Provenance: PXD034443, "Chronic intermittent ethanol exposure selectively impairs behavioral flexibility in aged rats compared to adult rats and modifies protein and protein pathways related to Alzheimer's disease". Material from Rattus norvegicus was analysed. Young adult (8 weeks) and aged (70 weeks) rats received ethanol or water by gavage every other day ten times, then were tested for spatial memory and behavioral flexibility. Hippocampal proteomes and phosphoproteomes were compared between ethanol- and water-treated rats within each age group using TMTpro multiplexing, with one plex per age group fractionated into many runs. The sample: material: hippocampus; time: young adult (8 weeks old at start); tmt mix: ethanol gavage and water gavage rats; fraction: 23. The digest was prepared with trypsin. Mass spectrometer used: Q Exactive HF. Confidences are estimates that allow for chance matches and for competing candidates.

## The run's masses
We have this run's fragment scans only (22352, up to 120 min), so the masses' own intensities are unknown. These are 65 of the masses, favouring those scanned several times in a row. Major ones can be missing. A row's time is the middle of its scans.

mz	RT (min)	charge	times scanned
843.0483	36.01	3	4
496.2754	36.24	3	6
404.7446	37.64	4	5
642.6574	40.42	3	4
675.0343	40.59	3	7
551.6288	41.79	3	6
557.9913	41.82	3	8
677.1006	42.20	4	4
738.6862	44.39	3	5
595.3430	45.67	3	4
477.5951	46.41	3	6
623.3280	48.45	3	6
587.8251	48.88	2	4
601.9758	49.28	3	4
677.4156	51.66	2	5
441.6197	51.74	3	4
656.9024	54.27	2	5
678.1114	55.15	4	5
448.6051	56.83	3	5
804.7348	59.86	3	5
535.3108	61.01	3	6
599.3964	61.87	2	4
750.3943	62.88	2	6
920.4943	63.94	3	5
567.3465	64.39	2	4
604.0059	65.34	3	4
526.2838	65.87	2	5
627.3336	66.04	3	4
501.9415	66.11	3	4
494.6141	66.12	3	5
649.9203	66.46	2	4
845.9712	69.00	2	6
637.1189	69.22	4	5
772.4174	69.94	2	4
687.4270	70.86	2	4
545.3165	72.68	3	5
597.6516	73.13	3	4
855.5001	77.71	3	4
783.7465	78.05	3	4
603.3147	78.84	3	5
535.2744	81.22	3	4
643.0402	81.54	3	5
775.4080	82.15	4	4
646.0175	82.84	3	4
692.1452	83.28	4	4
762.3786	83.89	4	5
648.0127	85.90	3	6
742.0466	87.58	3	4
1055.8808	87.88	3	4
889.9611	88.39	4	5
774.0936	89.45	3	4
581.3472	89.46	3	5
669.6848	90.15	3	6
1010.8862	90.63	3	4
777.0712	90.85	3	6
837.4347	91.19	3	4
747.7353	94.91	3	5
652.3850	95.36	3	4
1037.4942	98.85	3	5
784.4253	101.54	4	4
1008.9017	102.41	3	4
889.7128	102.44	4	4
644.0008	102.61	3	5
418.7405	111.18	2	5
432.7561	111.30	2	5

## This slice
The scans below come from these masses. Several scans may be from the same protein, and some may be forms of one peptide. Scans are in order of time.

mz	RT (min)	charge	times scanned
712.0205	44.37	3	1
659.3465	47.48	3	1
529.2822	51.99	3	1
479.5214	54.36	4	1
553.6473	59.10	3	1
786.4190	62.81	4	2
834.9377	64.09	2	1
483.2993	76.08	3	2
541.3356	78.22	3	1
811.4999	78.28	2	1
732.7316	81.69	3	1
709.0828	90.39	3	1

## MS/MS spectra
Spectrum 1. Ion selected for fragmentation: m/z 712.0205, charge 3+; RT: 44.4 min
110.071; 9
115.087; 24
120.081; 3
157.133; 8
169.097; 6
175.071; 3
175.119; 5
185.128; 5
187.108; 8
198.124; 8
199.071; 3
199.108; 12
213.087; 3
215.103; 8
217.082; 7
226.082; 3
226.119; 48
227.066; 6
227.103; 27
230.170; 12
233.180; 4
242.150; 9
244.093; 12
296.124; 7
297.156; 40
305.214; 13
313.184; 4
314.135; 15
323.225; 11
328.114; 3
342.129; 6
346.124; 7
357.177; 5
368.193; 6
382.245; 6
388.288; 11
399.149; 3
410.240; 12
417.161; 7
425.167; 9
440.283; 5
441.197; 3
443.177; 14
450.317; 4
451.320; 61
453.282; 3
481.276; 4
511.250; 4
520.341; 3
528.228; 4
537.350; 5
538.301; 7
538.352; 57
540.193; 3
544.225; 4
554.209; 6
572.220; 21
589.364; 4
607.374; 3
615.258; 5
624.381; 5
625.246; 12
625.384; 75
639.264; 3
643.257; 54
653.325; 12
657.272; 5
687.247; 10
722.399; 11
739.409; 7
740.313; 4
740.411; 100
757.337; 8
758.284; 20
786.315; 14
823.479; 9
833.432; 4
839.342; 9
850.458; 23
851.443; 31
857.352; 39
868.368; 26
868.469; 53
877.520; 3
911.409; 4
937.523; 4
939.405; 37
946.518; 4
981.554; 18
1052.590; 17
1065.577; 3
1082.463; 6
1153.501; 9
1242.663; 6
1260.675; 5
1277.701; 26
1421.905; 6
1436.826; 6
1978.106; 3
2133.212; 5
Rank 1: VDPESEEAPQALQDSSK(tmtpro)
Match confidence: very high
Source protein: Pre-B-cell leukemia transcription factor-interacting protein 1 (Pbxip1, A2VD12)
Peak assignments: int AL-CO (157.133); int AP (169.097); int SS (175.071); int AL (185.128); a2 (187.108); int PQ-CO (198.124); int ES-H2O (199.071); int PE-CO (199.108); int DP (213.087); b2 (215.103); int ES (217.082); int PQ (226.119); int PE (227.103); int LQ (242.150); int QD (244.093); int PES-H2O (296.124); int APQ (297.156); tag ion (305.214); int PES (314.135); int ESE-H2O (328.114); int DPE (342.129); int ESE (346.124); int LQD (357.177); int APQA (368.193); int PQAL (410.240); int SEEA (417.161); b4 (441.197); int PESE (443.177); y1 (451.320); y2-H2O (520.341); b5 (528.228); int PQALQ (538.301); y2 (538.352); int PESEE (572.220); y3-H2O (607.374); y3 (625.384); b6-H2O (639.264); int PESEEA (643.257); int PQALQD (653.325); b6 (657.272); y4-H2O (722.399); y4 (740.411); b7 (786.315); b8-H2O (839.342); y5-H2O (850.458); y5-NH3 (851.443); b8 (857.352); y5 (868.469); y6 (981.554); y7 (1052.590); b10 (1082.463); b11 (1153.501); y9-NH3 (1260.675); y9 (1277.701)

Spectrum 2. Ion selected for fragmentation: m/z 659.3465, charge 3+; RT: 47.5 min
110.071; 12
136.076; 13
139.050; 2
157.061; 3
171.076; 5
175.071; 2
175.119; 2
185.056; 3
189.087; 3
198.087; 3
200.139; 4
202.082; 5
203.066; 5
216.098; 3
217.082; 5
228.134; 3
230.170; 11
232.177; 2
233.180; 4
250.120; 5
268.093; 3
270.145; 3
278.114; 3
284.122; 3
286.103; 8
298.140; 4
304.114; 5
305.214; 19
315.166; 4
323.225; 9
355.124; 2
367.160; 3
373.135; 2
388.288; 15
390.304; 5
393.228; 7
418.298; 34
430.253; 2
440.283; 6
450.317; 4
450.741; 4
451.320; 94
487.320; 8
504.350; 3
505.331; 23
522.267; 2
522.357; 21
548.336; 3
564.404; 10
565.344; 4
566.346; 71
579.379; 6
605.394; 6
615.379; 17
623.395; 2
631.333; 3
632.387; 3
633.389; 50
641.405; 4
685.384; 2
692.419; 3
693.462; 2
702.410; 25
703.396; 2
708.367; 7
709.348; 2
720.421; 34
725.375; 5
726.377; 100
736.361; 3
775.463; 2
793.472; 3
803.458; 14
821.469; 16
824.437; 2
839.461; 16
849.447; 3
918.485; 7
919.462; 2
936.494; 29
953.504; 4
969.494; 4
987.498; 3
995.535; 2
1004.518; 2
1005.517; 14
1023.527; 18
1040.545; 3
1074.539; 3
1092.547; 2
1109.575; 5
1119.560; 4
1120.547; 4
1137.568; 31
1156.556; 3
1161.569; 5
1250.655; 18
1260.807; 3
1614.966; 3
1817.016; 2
Rank 1: (tmtpro)-LSQSTDSNLC(cam)DK(tmtpro)
Match confidence: very high
Source protein: Armadillo repeat-containing protein 8 (Armc8, F1M943)
Peak assignments: int ST-H2O (171.076); int DS-CO (175.071); int DS-H2O (185.056); int ST (189.087); int SQ-H2O (198.087); int NL-CO (200.139); int SN (202.082); int DS (203.066); int SQ (216.098); int TD (217.082); int NL (228.134); int STD-H2O (286.103); int STD (304.114); tag ion (305.214); int SNL (315.166); a1 (390.304); b1 (418.298); y1 (451.320); b2-H2O (487.320); b2 (505.331); y2-H2O (548.336); y2 (566.346); a3 (605.394); b3-H2O (615.379); b3 (633.389); b4-H2O (702.410); b4-NH3 (703.396); y3-H2O (708.367); y3-NH3 (709.348); b4 (720.421); y3 (726.377); y10²⁺ (736.361); a5 (793.472); b5-H2O (803.458); b5 (821.469); y4 (839.461); b6-H2O (918.485); b6-NH3 (919.462); b6 (936.494); y5 (953.504); a7 (995.535); b7-H2O (1005.517); b7 (1023.527); y6 (1040.545); a8 (1109.575); b8-H2O (1119.560); b8-NH3 (1120.547); b8 (1137.568); b9 (1250.655)

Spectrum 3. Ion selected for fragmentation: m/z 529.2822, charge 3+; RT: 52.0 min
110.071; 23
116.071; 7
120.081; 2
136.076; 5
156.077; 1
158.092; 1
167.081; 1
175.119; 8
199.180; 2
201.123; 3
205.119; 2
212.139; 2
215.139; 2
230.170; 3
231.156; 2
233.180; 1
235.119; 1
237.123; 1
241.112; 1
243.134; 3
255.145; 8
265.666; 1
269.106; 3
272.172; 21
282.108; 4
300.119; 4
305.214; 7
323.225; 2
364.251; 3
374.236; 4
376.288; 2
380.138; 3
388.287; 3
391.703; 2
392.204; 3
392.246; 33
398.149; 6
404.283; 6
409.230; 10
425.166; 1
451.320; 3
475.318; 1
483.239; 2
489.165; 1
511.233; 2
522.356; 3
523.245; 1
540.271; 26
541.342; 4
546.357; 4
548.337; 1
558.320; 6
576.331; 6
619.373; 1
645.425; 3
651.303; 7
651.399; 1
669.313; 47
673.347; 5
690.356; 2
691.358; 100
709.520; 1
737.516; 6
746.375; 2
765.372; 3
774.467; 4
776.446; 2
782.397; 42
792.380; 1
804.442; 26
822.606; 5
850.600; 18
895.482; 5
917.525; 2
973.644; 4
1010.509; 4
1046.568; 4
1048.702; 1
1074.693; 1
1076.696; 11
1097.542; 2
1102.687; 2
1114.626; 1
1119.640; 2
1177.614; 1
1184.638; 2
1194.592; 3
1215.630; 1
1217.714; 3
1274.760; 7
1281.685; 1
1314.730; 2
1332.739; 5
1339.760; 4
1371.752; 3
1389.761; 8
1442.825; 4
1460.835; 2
Rank 1: (tmtpro)-SPSDILEMHPR
Match confidence: very high
Source protein: Selenoprotein I (Selenoi, B4F7D7)
Peak assignments: imm H (110.071); y1-NH3 (158.092); y1 (175.119); y3²⁺ (205.119); int LE-CO (215.139); int HP (235.119); int MH-CO (241.112); int LE (243.134); y2-NH3 (255.145); int MH (269.106); y2 (272.172); int PSD-H2O (282.108); int PSD (300.119); tag ion (305.214); a1 (364.251); int EMH-H2O (380.138); y6²⁺ (391.703); y3-NH3 (392.204); b1 (392.246); int EMH (398.149); y3 (409.230); int LEMH (511.233); y4-NH3 (523.245); y4 (540.271); a3 (548.337); b3-H2O (558.320); b3 (576.331); y5-H2O (651.303); y5 (669.313); b4-H2O (673.347); b4 (691.358); y6-NH3 (765.372); a5 (776.446); y6 (782.397); b5 (804.442); y7 (895.482); b6 (917.525); y8 (1010.509); b7 (1046.568); y9 (1097.542); b8 (1177.614); y10 (1194.592)

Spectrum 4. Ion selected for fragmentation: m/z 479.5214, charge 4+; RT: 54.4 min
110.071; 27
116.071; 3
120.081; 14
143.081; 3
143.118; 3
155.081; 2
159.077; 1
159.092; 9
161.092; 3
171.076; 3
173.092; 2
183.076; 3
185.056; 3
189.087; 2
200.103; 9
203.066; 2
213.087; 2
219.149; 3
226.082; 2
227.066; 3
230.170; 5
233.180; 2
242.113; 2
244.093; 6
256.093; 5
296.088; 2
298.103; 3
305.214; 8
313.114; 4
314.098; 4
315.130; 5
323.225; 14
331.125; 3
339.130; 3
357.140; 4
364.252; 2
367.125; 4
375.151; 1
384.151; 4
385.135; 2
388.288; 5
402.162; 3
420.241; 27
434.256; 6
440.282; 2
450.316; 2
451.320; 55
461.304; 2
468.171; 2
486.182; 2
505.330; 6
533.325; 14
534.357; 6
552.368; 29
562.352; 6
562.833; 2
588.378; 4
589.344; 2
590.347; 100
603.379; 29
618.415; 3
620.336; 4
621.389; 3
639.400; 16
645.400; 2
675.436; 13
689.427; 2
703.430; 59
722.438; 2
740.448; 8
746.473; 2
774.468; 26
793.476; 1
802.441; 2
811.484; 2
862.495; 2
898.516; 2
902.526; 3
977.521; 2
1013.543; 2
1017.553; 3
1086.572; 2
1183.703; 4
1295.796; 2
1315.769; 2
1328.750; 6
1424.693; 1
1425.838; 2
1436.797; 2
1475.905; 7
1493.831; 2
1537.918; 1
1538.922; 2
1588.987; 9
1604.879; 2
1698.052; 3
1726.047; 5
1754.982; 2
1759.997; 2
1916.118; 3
Rank 1: (tmtpro)-DLGLAQDSATSTK(tmtpro)
Match confidence: very high
Source protein: 3-hydroxyisobutyrate dehydrogenase, mitochondrial (Hibadh, P29266)
Peak assignments: int AT-H2O (155.081); int SA (159.077); int TS-CO (161.092); int TS-H2O (171.076); int AT (173.092); int DS-H2O (185.056); int TS (189.087); int AQ (200.103); int DS (203.066); int QD (244.093); tag ion (305.214); int QDS-H2O (313.114); int AQD (315.130); int QDS (331.125); int DSAT (375.151); int AQDS (402.162); b1 (420.241); y1 (451.320); a2 (505.330); b2 (533.325); y2-H2O (534.357); y2 (552.368); a3 (562.352); b3 (590.347); y3-H2O (621.389); y3 (639.400); a4 (675.436); b4 (703.430); y4-H2O (722.438); y4 (740.448); a5 (746.473); b5 (774.468); y5-H2O (793.476); y5 (811.484); y6 (898.516); b6 (902.526); y7 (1013.543); b7 (1017.553); b8-H2O (1086.572)

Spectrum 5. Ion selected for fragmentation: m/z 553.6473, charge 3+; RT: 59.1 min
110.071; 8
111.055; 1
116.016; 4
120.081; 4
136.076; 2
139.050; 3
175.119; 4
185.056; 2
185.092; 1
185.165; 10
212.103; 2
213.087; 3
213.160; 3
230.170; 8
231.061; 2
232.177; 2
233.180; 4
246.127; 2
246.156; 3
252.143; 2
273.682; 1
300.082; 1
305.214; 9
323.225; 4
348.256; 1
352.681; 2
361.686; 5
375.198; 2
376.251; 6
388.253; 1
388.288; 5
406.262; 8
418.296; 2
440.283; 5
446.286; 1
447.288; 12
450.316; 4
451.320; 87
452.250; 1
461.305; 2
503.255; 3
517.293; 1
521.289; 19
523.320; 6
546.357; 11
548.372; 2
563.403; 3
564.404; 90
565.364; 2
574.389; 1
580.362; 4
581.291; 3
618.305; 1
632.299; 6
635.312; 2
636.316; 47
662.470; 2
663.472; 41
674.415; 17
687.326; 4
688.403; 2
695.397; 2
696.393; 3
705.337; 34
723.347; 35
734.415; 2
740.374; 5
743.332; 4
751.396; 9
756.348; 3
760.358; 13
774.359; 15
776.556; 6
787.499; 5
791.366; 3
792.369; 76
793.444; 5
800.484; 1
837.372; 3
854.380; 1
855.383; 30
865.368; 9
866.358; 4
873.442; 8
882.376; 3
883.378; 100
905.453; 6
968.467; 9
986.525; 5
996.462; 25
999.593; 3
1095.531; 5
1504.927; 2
Rank 1: (tmtpro)-TDDSC(cam)IVLK(tmtpro)
Match confidence: very high
Source protein: Armadillo repeat-containing protein 8 (Armc8, F1M943)
Peak assignments: int IV-CO (185.165); int IV (213.160); int DD (231.061); tag ion (305.214); b1 (406.262); y1 (451.320); b2 (521.289); y2 (564.404); b3-H2O (618.305); b3 (636.316); y3 (663.472); b4-H2O (705.337); b4 (723.347); y4 (776.556); a5 (855.383); b5-H2O (865.368); b5 (883.378); a6 (968.467); b6 (996.462); b7 (1095.531)

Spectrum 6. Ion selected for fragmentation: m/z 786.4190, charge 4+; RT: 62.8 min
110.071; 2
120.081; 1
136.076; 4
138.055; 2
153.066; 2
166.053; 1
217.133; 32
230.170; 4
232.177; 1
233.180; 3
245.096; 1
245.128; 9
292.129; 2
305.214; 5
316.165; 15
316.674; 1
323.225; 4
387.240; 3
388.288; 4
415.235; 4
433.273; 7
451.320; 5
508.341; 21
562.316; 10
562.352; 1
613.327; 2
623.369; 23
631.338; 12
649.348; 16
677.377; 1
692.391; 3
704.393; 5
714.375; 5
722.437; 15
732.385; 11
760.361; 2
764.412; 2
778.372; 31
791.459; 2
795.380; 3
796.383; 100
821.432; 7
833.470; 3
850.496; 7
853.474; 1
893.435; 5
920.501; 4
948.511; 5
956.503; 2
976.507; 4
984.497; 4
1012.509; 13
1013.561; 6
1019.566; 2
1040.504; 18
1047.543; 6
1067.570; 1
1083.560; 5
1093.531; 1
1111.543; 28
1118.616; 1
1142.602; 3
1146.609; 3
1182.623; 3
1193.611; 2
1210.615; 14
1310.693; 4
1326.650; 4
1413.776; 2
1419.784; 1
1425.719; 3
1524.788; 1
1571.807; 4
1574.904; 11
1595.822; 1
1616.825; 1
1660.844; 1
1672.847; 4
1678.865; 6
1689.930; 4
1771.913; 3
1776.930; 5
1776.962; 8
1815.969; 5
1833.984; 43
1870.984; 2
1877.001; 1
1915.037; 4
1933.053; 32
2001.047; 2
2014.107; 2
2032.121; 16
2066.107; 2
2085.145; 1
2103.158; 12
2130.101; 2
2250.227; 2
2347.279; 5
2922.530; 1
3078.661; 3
Rank 1: (tmtpro)-QESM(ox)PFAVVGSDK(tmtpro)EYQVN(deam)GK(tmtpro)
Match confidence: very high
Source protein: Neuronal-specific septin-3 (Septin3, Q9WU34)
Peak assignments: imm F (120.081); imm Y (136.076); int PF-CO (217.133); int M(ox)P (245.096); int PF (245.128); int YQ (292.129); tag ion (305.214); int PFA (316.165); int PFAV (415.235); b1 (433.273); y1 (451.320); y2 (508.341); b2 (562.316); int K(tmtpro)E (562.352); y3 (623.369); b3-H2O (631.338); b3 (649.348); int DK(tmtpro)E (677.377); int GSDK(tmtpro) (692.391); y4 (722.437); b4-CH4SO (732.385); int SDK(tmtpro)E (764.412); b4-H2O (778.372); b4 (796.383); y5-NH3 (833.470); y5 (850.496); int K(tmtpro)EYQ (853.474); b5 (893.435); b6-CH4SO (976.507); a6 (1012.509); y6 (1013.561); b6 (1040.504); b7-CH4SO (1047.543); b7-H2O (1093.531); b7 (1111.543); y7 (1142.602); b8-CH4SO (1146.609); b8 (1210.615); y8 (1574.904); y9 (1689.930); y10 (1776.962); y11-H2O (1815.969); y11 (1833.984); y12-H2O (1915.037); y12 (1933.053); b13 (2001.047); y13-H2O (2014.107); y13 (2032.121); b14-CH4SO (2066.107); y14-H2O (2085.145); y14 (2103.158); b14 (2130.101); y15 (2250.227); y16 (2347.279)

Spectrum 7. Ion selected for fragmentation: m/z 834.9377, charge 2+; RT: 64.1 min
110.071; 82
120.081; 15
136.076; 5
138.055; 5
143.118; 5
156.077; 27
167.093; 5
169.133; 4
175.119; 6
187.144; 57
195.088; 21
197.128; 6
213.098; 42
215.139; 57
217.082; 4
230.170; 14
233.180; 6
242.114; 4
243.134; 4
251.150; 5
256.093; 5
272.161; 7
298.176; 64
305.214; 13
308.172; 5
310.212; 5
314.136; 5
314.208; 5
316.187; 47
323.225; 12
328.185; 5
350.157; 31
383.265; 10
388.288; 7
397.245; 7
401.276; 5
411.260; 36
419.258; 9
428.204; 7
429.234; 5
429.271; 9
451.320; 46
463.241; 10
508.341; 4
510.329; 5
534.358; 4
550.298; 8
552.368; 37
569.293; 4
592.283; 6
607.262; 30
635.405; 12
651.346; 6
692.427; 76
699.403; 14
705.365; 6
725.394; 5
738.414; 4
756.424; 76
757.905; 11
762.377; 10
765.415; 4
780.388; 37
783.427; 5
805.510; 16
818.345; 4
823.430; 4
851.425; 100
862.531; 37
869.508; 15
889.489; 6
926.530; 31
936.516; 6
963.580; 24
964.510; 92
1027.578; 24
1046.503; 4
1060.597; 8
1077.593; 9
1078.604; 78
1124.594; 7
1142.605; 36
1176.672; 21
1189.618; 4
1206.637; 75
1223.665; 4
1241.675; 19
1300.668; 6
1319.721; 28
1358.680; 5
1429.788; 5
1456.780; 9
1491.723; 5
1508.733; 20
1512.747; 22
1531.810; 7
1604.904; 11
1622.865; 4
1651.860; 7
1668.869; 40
Rank 1: (tmtpro)-NMTEALLELHGH
Match confidence: very high
Source protein: Coronin (Coro2b, F1LMV9)
Peak assignments: imm H (110.071); y1 (156.077); y2-H2O (195.088); y2 (213.098); tag ion (305.214); int LHG (308.172); y3 (350.157); b1 (419.258); y4 (463.241); b2 (550.298); y5 (592.283); b3 (651.346); y6 (705.365); b4-H2O (762.377); b4 (780.388); a5 (823.430); b5 (851.425); y8 (889.489); a6 (936.516); b6 (964.510); b7 (1077.593); b8-NH3 (1189.618); b8 (1206.637); b9 (1319.721); b10 (1456.780); parent (1668.869)

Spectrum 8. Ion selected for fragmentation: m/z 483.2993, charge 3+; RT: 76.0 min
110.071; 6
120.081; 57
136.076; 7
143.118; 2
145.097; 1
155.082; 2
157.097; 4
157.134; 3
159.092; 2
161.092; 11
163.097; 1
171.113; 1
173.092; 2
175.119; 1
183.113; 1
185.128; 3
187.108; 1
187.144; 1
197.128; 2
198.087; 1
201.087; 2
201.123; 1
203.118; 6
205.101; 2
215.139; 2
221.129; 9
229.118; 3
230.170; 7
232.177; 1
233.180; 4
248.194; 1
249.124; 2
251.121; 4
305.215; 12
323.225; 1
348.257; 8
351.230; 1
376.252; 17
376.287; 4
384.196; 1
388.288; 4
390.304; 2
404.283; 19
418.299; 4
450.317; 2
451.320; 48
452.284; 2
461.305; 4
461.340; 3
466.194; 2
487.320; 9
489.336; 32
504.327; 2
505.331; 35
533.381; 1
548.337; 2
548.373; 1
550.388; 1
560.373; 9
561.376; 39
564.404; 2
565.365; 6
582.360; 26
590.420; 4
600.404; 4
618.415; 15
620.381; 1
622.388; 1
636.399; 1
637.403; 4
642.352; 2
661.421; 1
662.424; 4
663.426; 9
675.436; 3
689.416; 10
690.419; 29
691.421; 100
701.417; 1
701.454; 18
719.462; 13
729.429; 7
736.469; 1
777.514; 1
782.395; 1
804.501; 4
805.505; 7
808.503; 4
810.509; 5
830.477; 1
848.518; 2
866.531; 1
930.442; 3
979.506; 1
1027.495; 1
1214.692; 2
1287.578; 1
Rank 1: (tmtpro)-VTITFMK(tmtpro)
Match confidence: very high
Source protein: Serine/threonine-protein phosphatase 5 (Ppp5c, P53042)
Peak assignments: imm F (120.081); tag ion (305.215); a1 (376.287); b1 (404.283); y1 (451.320); b2-H2O (487.320); b2 (505.331); y2 (582.360); a3 (590.420); b3-H2O (600.404); b3 (618.415); b4-H2O (701.454); b4 (719.462); y3 (729.429); y4 (830.477); b5-H2O (848.518); b5 (866.531)

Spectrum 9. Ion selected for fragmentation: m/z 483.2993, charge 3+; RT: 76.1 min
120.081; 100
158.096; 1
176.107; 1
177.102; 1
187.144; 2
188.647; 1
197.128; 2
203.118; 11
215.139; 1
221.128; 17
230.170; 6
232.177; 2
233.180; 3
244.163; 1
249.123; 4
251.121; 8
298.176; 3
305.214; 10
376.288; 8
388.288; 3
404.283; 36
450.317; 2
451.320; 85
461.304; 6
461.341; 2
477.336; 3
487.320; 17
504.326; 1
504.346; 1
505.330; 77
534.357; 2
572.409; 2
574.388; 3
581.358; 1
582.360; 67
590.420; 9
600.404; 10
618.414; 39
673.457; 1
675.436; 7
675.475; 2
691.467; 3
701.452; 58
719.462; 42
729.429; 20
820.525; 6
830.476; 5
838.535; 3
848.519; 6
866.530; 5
Same precursor as scan 8 and at about the same time. Recurring here: that scan's b2, b3, b4, b5, y1, y2, y3 and y4.
Rank 1: (tmtpro)-VTITFMK(tmtpro)
Match confidence: very high
Source protein: Serine/threonine-protein phosphatase 5 (Ppp5c, P53042)
Peak assignments: imm F (120.081); int TI-CO (187.144); int TI-H2O (197.128); int TI (215.139); int TF-CO (221.128); int TF (249.123); tag ion (305.214); a1 (376.288); b1 (404.283); y1 (451.320); a2 (477.336); b2-H2O (487.320); b2 (505.330); y2 (582.360); a3 (590.420); b3-H2O (600.404); b3 (618.414); a4 (691.467); b4-H2O (701.452); b4 (719.462); y3 (729.429); y4 (830.476); a5 (838.535); b5-H2O (848.519); b5 (866.530)

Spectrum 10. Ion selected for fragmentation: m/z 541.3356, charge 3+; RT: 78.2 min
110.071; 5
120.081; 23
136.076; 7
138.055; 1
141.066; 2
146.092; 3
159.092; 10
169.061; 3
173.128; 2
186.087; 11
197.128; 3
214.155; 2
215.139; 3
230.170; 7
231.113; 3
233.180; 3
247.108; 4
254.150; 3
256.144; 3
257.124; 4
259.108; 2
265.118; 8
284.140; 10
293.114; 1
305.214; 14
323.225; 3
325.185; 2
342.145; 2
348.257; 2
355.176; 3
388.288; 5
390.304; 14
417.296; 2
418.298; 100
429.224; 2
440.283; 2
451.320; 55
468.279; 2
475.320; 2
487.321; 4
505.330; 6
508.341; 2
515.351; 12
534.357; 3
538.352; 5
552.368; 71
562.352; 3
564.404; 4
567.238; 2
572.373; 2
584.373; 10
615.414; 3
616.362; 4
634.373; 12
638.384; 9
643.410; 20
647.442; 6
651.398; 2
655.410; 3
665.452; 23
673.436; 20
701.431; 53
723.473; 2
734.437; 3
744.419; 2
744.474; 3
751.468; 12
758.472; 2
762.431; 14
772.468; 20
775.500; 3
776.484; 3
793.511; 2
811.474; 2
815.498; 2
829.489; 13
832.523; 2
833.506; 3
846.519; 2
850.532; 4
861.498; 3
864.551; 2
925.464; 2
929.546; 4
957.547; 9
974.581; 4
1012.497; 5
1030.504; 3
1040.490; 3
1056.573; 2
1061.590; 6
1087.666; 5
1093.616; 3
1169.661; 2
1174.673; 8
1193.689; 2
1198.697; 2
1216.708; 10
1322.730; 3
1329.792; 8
Rank 1: (tmtpro)-LPWAGQLTK(tmtpro)
Match confidence: very high
Source protein: Pre-B-cell leukemia transcription factor-interacting protein 1 (Pbxip1, A2VD12)
Peak assignments: imm W (159.092); int GQ (186.087); int LT-H2O (197.128); int LT (215.139); int PW-CO (256.144); int AGQ (257.124); int PW (284.140); tag ion (305.214); int PWA (355.176); a1 (390.304); b1 (418.298); y1 (451.320); b2 (515.351); y2-H2O (534.357); y2 (552.368); y3-H2O (647.442); y3 (665.452); a3 (673.436); b3 (701.431); a4 (744.474); b4 (772.468); y4-H2O (775.500); y4-NH3 (776.484); y4 (793.511); b5-H2O (811.474); b5 (829.489); y5-H2O (832.523); y5-NH3 (833.506); y5 (850.532); b6 (957.547)
Probable second peptide in the scan: (tmtpro)-YLGLLAM(ox)SK(tmtpro) (3+), giving y2 (538.352); b3 (638.384); b4 (751.468); b5 (864.551); b8 (1169.661)

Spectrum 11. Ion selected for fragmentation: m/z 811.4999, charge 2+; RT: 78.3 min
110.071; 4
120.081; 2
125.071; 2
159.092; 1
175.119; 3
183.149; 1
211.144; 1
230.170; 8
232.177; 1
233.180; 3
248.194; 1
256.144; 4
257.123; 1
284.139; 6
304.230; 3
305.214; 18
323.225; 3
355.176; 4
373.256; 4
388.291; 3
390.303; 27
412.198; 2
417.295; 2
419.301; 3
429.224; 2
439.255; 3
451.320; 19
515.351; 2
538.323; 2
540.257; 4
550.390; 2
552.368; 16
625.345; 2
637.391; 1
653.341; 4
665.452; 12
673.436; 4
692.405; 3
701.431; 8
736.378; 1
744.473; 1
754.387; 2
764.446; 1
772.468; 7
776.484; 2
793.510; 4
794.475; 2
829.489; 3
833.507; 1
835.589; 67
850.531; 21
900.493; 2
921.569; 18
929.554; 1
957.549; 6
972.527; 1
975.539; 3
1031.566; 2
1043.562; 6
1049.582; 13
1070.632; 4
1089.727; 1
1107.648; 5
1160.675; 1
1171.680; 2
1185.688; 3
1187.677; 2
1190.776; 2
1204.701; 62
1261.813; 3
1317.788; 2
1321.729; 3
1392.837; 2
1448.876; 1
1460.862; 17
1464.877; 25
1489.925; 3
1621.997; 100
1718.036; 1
The same neutral mass as scan 10, at another charge and at about the same time. The peaks in common include scan 10's b4, b5, b6, y1, y2, y3, y4 and y5.
Rank 1: (tmtpro)-LPWAGQLTK(tmtpro)
Match confidence: very high
Source protein: Pre-B-cell leukemia transcription factor-interacting protein 1 (Pbxip1, A2VD12)
Peak assignments: imm W (159.092); int AGQ (257.123); tag ion (305.214); int PWA (355.176); a1 (390.303); int PWAG (412.198); y1 (451.320); b2 (515.351); int PWAGQ (540.257); y2 (552.368); int PWAGQL (653.341); y3 (665.452); a3 (673.436); b3 (701.431); a4 (744.473); b4 (772.468); y4-NH3 (776.484); y4 (793.510); b5 (829.489); y5-NH3 (833.507); y5 (850.531); y6 (921.569); a6 (929.554); b6 (957.549); b7 (1070.632); y7 (1107.648); b8 (1171.680); y8-NH3 (1187.677); y8 (1204.701); parent (1621.997)

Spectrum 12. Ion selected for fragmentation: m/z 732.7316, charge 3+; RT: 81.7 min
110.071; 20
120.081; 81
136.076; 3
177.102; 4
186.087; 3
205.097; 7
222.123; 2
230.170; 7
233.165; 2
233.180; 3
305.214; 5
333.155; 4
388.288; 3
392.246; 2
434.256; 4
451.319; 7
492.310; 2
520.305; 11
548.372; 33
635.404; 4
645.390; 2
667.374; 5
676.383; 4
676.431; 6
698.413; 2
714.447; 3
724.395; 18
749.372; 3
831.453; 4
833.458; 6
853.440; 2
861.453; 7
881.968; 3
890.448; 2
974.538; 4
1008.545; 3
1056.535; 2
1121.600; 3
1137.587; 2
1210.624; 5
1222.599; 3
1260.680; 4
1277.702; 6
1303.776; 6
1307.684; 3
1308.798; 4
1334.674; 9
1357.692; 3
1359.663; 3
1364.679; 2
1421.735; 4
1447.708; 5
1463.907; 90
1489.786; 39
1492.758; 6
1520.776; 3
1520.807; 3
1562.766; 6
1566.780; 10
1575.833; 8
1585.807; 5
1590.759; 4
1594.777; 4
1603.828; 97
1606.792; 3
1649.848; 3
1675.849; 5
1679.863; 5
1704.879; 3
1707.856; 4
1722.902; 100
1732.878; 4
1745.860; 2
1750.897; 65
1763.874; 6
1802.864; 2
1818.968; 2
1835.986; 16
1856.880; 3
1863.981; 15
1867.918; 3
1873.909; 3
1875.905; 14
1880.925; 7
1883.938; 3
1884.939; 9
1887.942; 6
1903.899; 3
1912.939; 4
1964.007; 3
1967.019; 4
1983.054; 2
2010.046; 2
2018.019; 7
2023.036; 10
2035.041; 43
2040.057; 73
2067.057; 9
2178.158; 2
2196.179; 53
Rank 1: (tmtpro)-ELEVNGIEFYPQK(tmtpro) with a sodium ion in place of a proton (+21.982 Da); the site is not settled
Match confidence: low
Source protein: Neuronal-specific septin-3 (Septin3, Q9WU34), if the peptide is right
Peak assignments: imm F (120.081); imm Y (136.076); tag ion (305.214); b1 (434.256); y1 (451.319); b3 (676.383); y3 (676.431); y12²⁺ (881.968); y6 (1137.587); b8 (1210.624); y8 (1307.684); b9 (1357.692); y9 (1421.735); y10 (1520.807); y11 (1649.848); b12 (1745.860); parent (2196.179)

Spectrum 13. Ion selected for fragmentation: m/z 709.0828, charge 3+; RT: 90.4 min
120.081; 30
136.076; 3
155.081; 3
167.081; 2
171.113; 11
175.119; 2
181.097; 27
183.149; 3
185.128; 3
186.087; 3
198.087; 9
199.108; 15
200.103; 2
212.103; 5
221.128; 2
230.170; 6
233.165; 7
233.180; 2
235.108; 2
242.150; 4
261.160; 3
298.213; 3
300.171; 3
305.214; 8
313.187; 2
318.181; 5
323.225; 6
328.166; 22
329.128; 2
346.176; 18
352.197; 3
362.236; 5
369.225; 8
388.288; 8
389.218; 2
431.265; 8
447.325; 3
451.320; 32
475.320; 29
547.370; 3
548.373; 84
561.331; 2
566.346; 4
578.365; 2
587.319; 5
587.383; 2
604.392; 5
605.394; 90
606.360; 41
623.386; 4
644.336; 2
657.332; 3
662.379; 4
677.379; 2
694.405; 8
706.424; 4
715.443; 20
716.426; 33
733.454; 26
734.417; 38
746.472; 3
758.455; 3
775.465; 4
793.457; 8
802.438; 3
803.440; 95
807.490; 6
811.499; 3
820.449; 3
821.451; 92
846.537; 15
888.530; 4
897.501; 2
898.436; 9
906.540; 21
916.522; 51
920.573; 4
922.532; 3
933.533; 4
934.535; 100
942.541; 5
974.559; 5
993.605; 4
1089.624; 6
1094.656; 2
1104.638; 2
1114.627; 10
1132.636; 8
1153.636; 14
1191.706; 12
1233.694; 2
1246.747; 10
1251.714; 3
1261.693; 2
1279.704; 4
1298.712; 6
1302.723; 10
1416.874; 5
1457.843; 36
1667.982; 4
Rank 1: (tmtpro)-GLMQSLPTFIQGPK(tmtpro)
Match confidence: very high
Source protein: Complement C1q like 3 (C1ql3, A0ABK0LS50)
Peak assignments: imm F (120.081); int GP (155.081); int PT-CO (171.113); int PT-H2O (181.097); int QG (186.087); int PT (199.108); int FI-CO (233.165); int IQ (242.150); int FI (261.160); tag ion (305.214); int PTF-H2O (328.166); int PTF (346.176); b1 (362.236); int FIQ (389.218); a2 (447.325); y1 (451.320); b2 (475.320); y2 (548.373); a3 (578.365); int PTFIQ (587.319); y3-H2O (587.383); y3 (605.394); b3 (606.360); int PTFIQG (644.336); a4 (706.424); y4-H2O (715.443); y4-NH3 (716.426); y4 (733.454); b4 (734.417); a5 (793.457); b5-H2O (803.440); b5 (821.451); y5 (846.537); a6 (906.540); b6-H2O (916.522); b6 (934.535); y6 (993.605); y7 (1094.656); a8 (1104.638); b8-H2O (1114.627); b8 (1132.636); y8 (1191.706); a9 (1251.714); b9-H2O (1261.693); b9 (1279.704)

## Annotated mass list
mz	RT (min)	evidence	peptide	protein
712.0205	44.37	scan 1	VDPESEEAPQALQDSSK(tmtpro)	Pbxip1
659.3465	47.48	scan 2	(tmtpro)-LSQSTDSNLC(cam)DK(tmtpro)	Armc8
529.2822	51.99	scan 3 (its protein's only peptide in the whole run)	(tmtpro)-SPSDILEMHPR	Selenoi (rests on one peptide)
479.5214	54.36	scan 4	(tmtpro)-DLGLAQDSATSTK(tmtpro)	Hibadh
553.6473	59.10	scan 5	(tmtpro)-TDDSC(cam)IVLK(tmtpro)	Armc8
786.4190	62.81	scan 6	(tmtpro)-QESM(ox)PFAVVGSDK(tmtpro)EYQVN(deam)GK(tmtpro)	Septin3
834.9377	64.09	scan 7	(tmtpro)-NMTEALLELHGH	Coro2b
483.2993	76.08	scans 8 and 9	(tmtpro)-VTITFMK(tmtpro)	Ppp5c
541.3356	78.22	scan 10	(tmtpro)-LPWAGQLTK(tmtpro)	Pbxip1
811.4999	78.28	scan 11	(tmtpro)-LPWAGQLTK(tmtpro)	Pbxip1
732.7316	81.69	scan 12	(tmtpro)-ELEVNGIEFYPQK(tmtpro) plus a sodium ion in place of a proton (+21.982 Da), site not determined (only a guess)	Septin3, if the peptide is right
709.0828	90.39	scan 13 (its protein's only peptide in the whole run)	(tmtpro)-GLMQSLPTFIQGPK(tmtpro)	C1ql3 (rests on one peptide)

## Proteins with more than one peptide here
- Scans 1, 10 and 11: 2 peptides of Pre-B-cell leukemia transcription factor-interacting protein 1 (Pbxip1, A2VD12). These scans cover residues 30-46 and 617-625 of its 722 residues.
- Scans 2 and 5: 2 peptides of Armadillo repeat-containing protein 8 (Armc8, F1M943). These scans cover residues 271-279 and 652-663 of its 673 residues.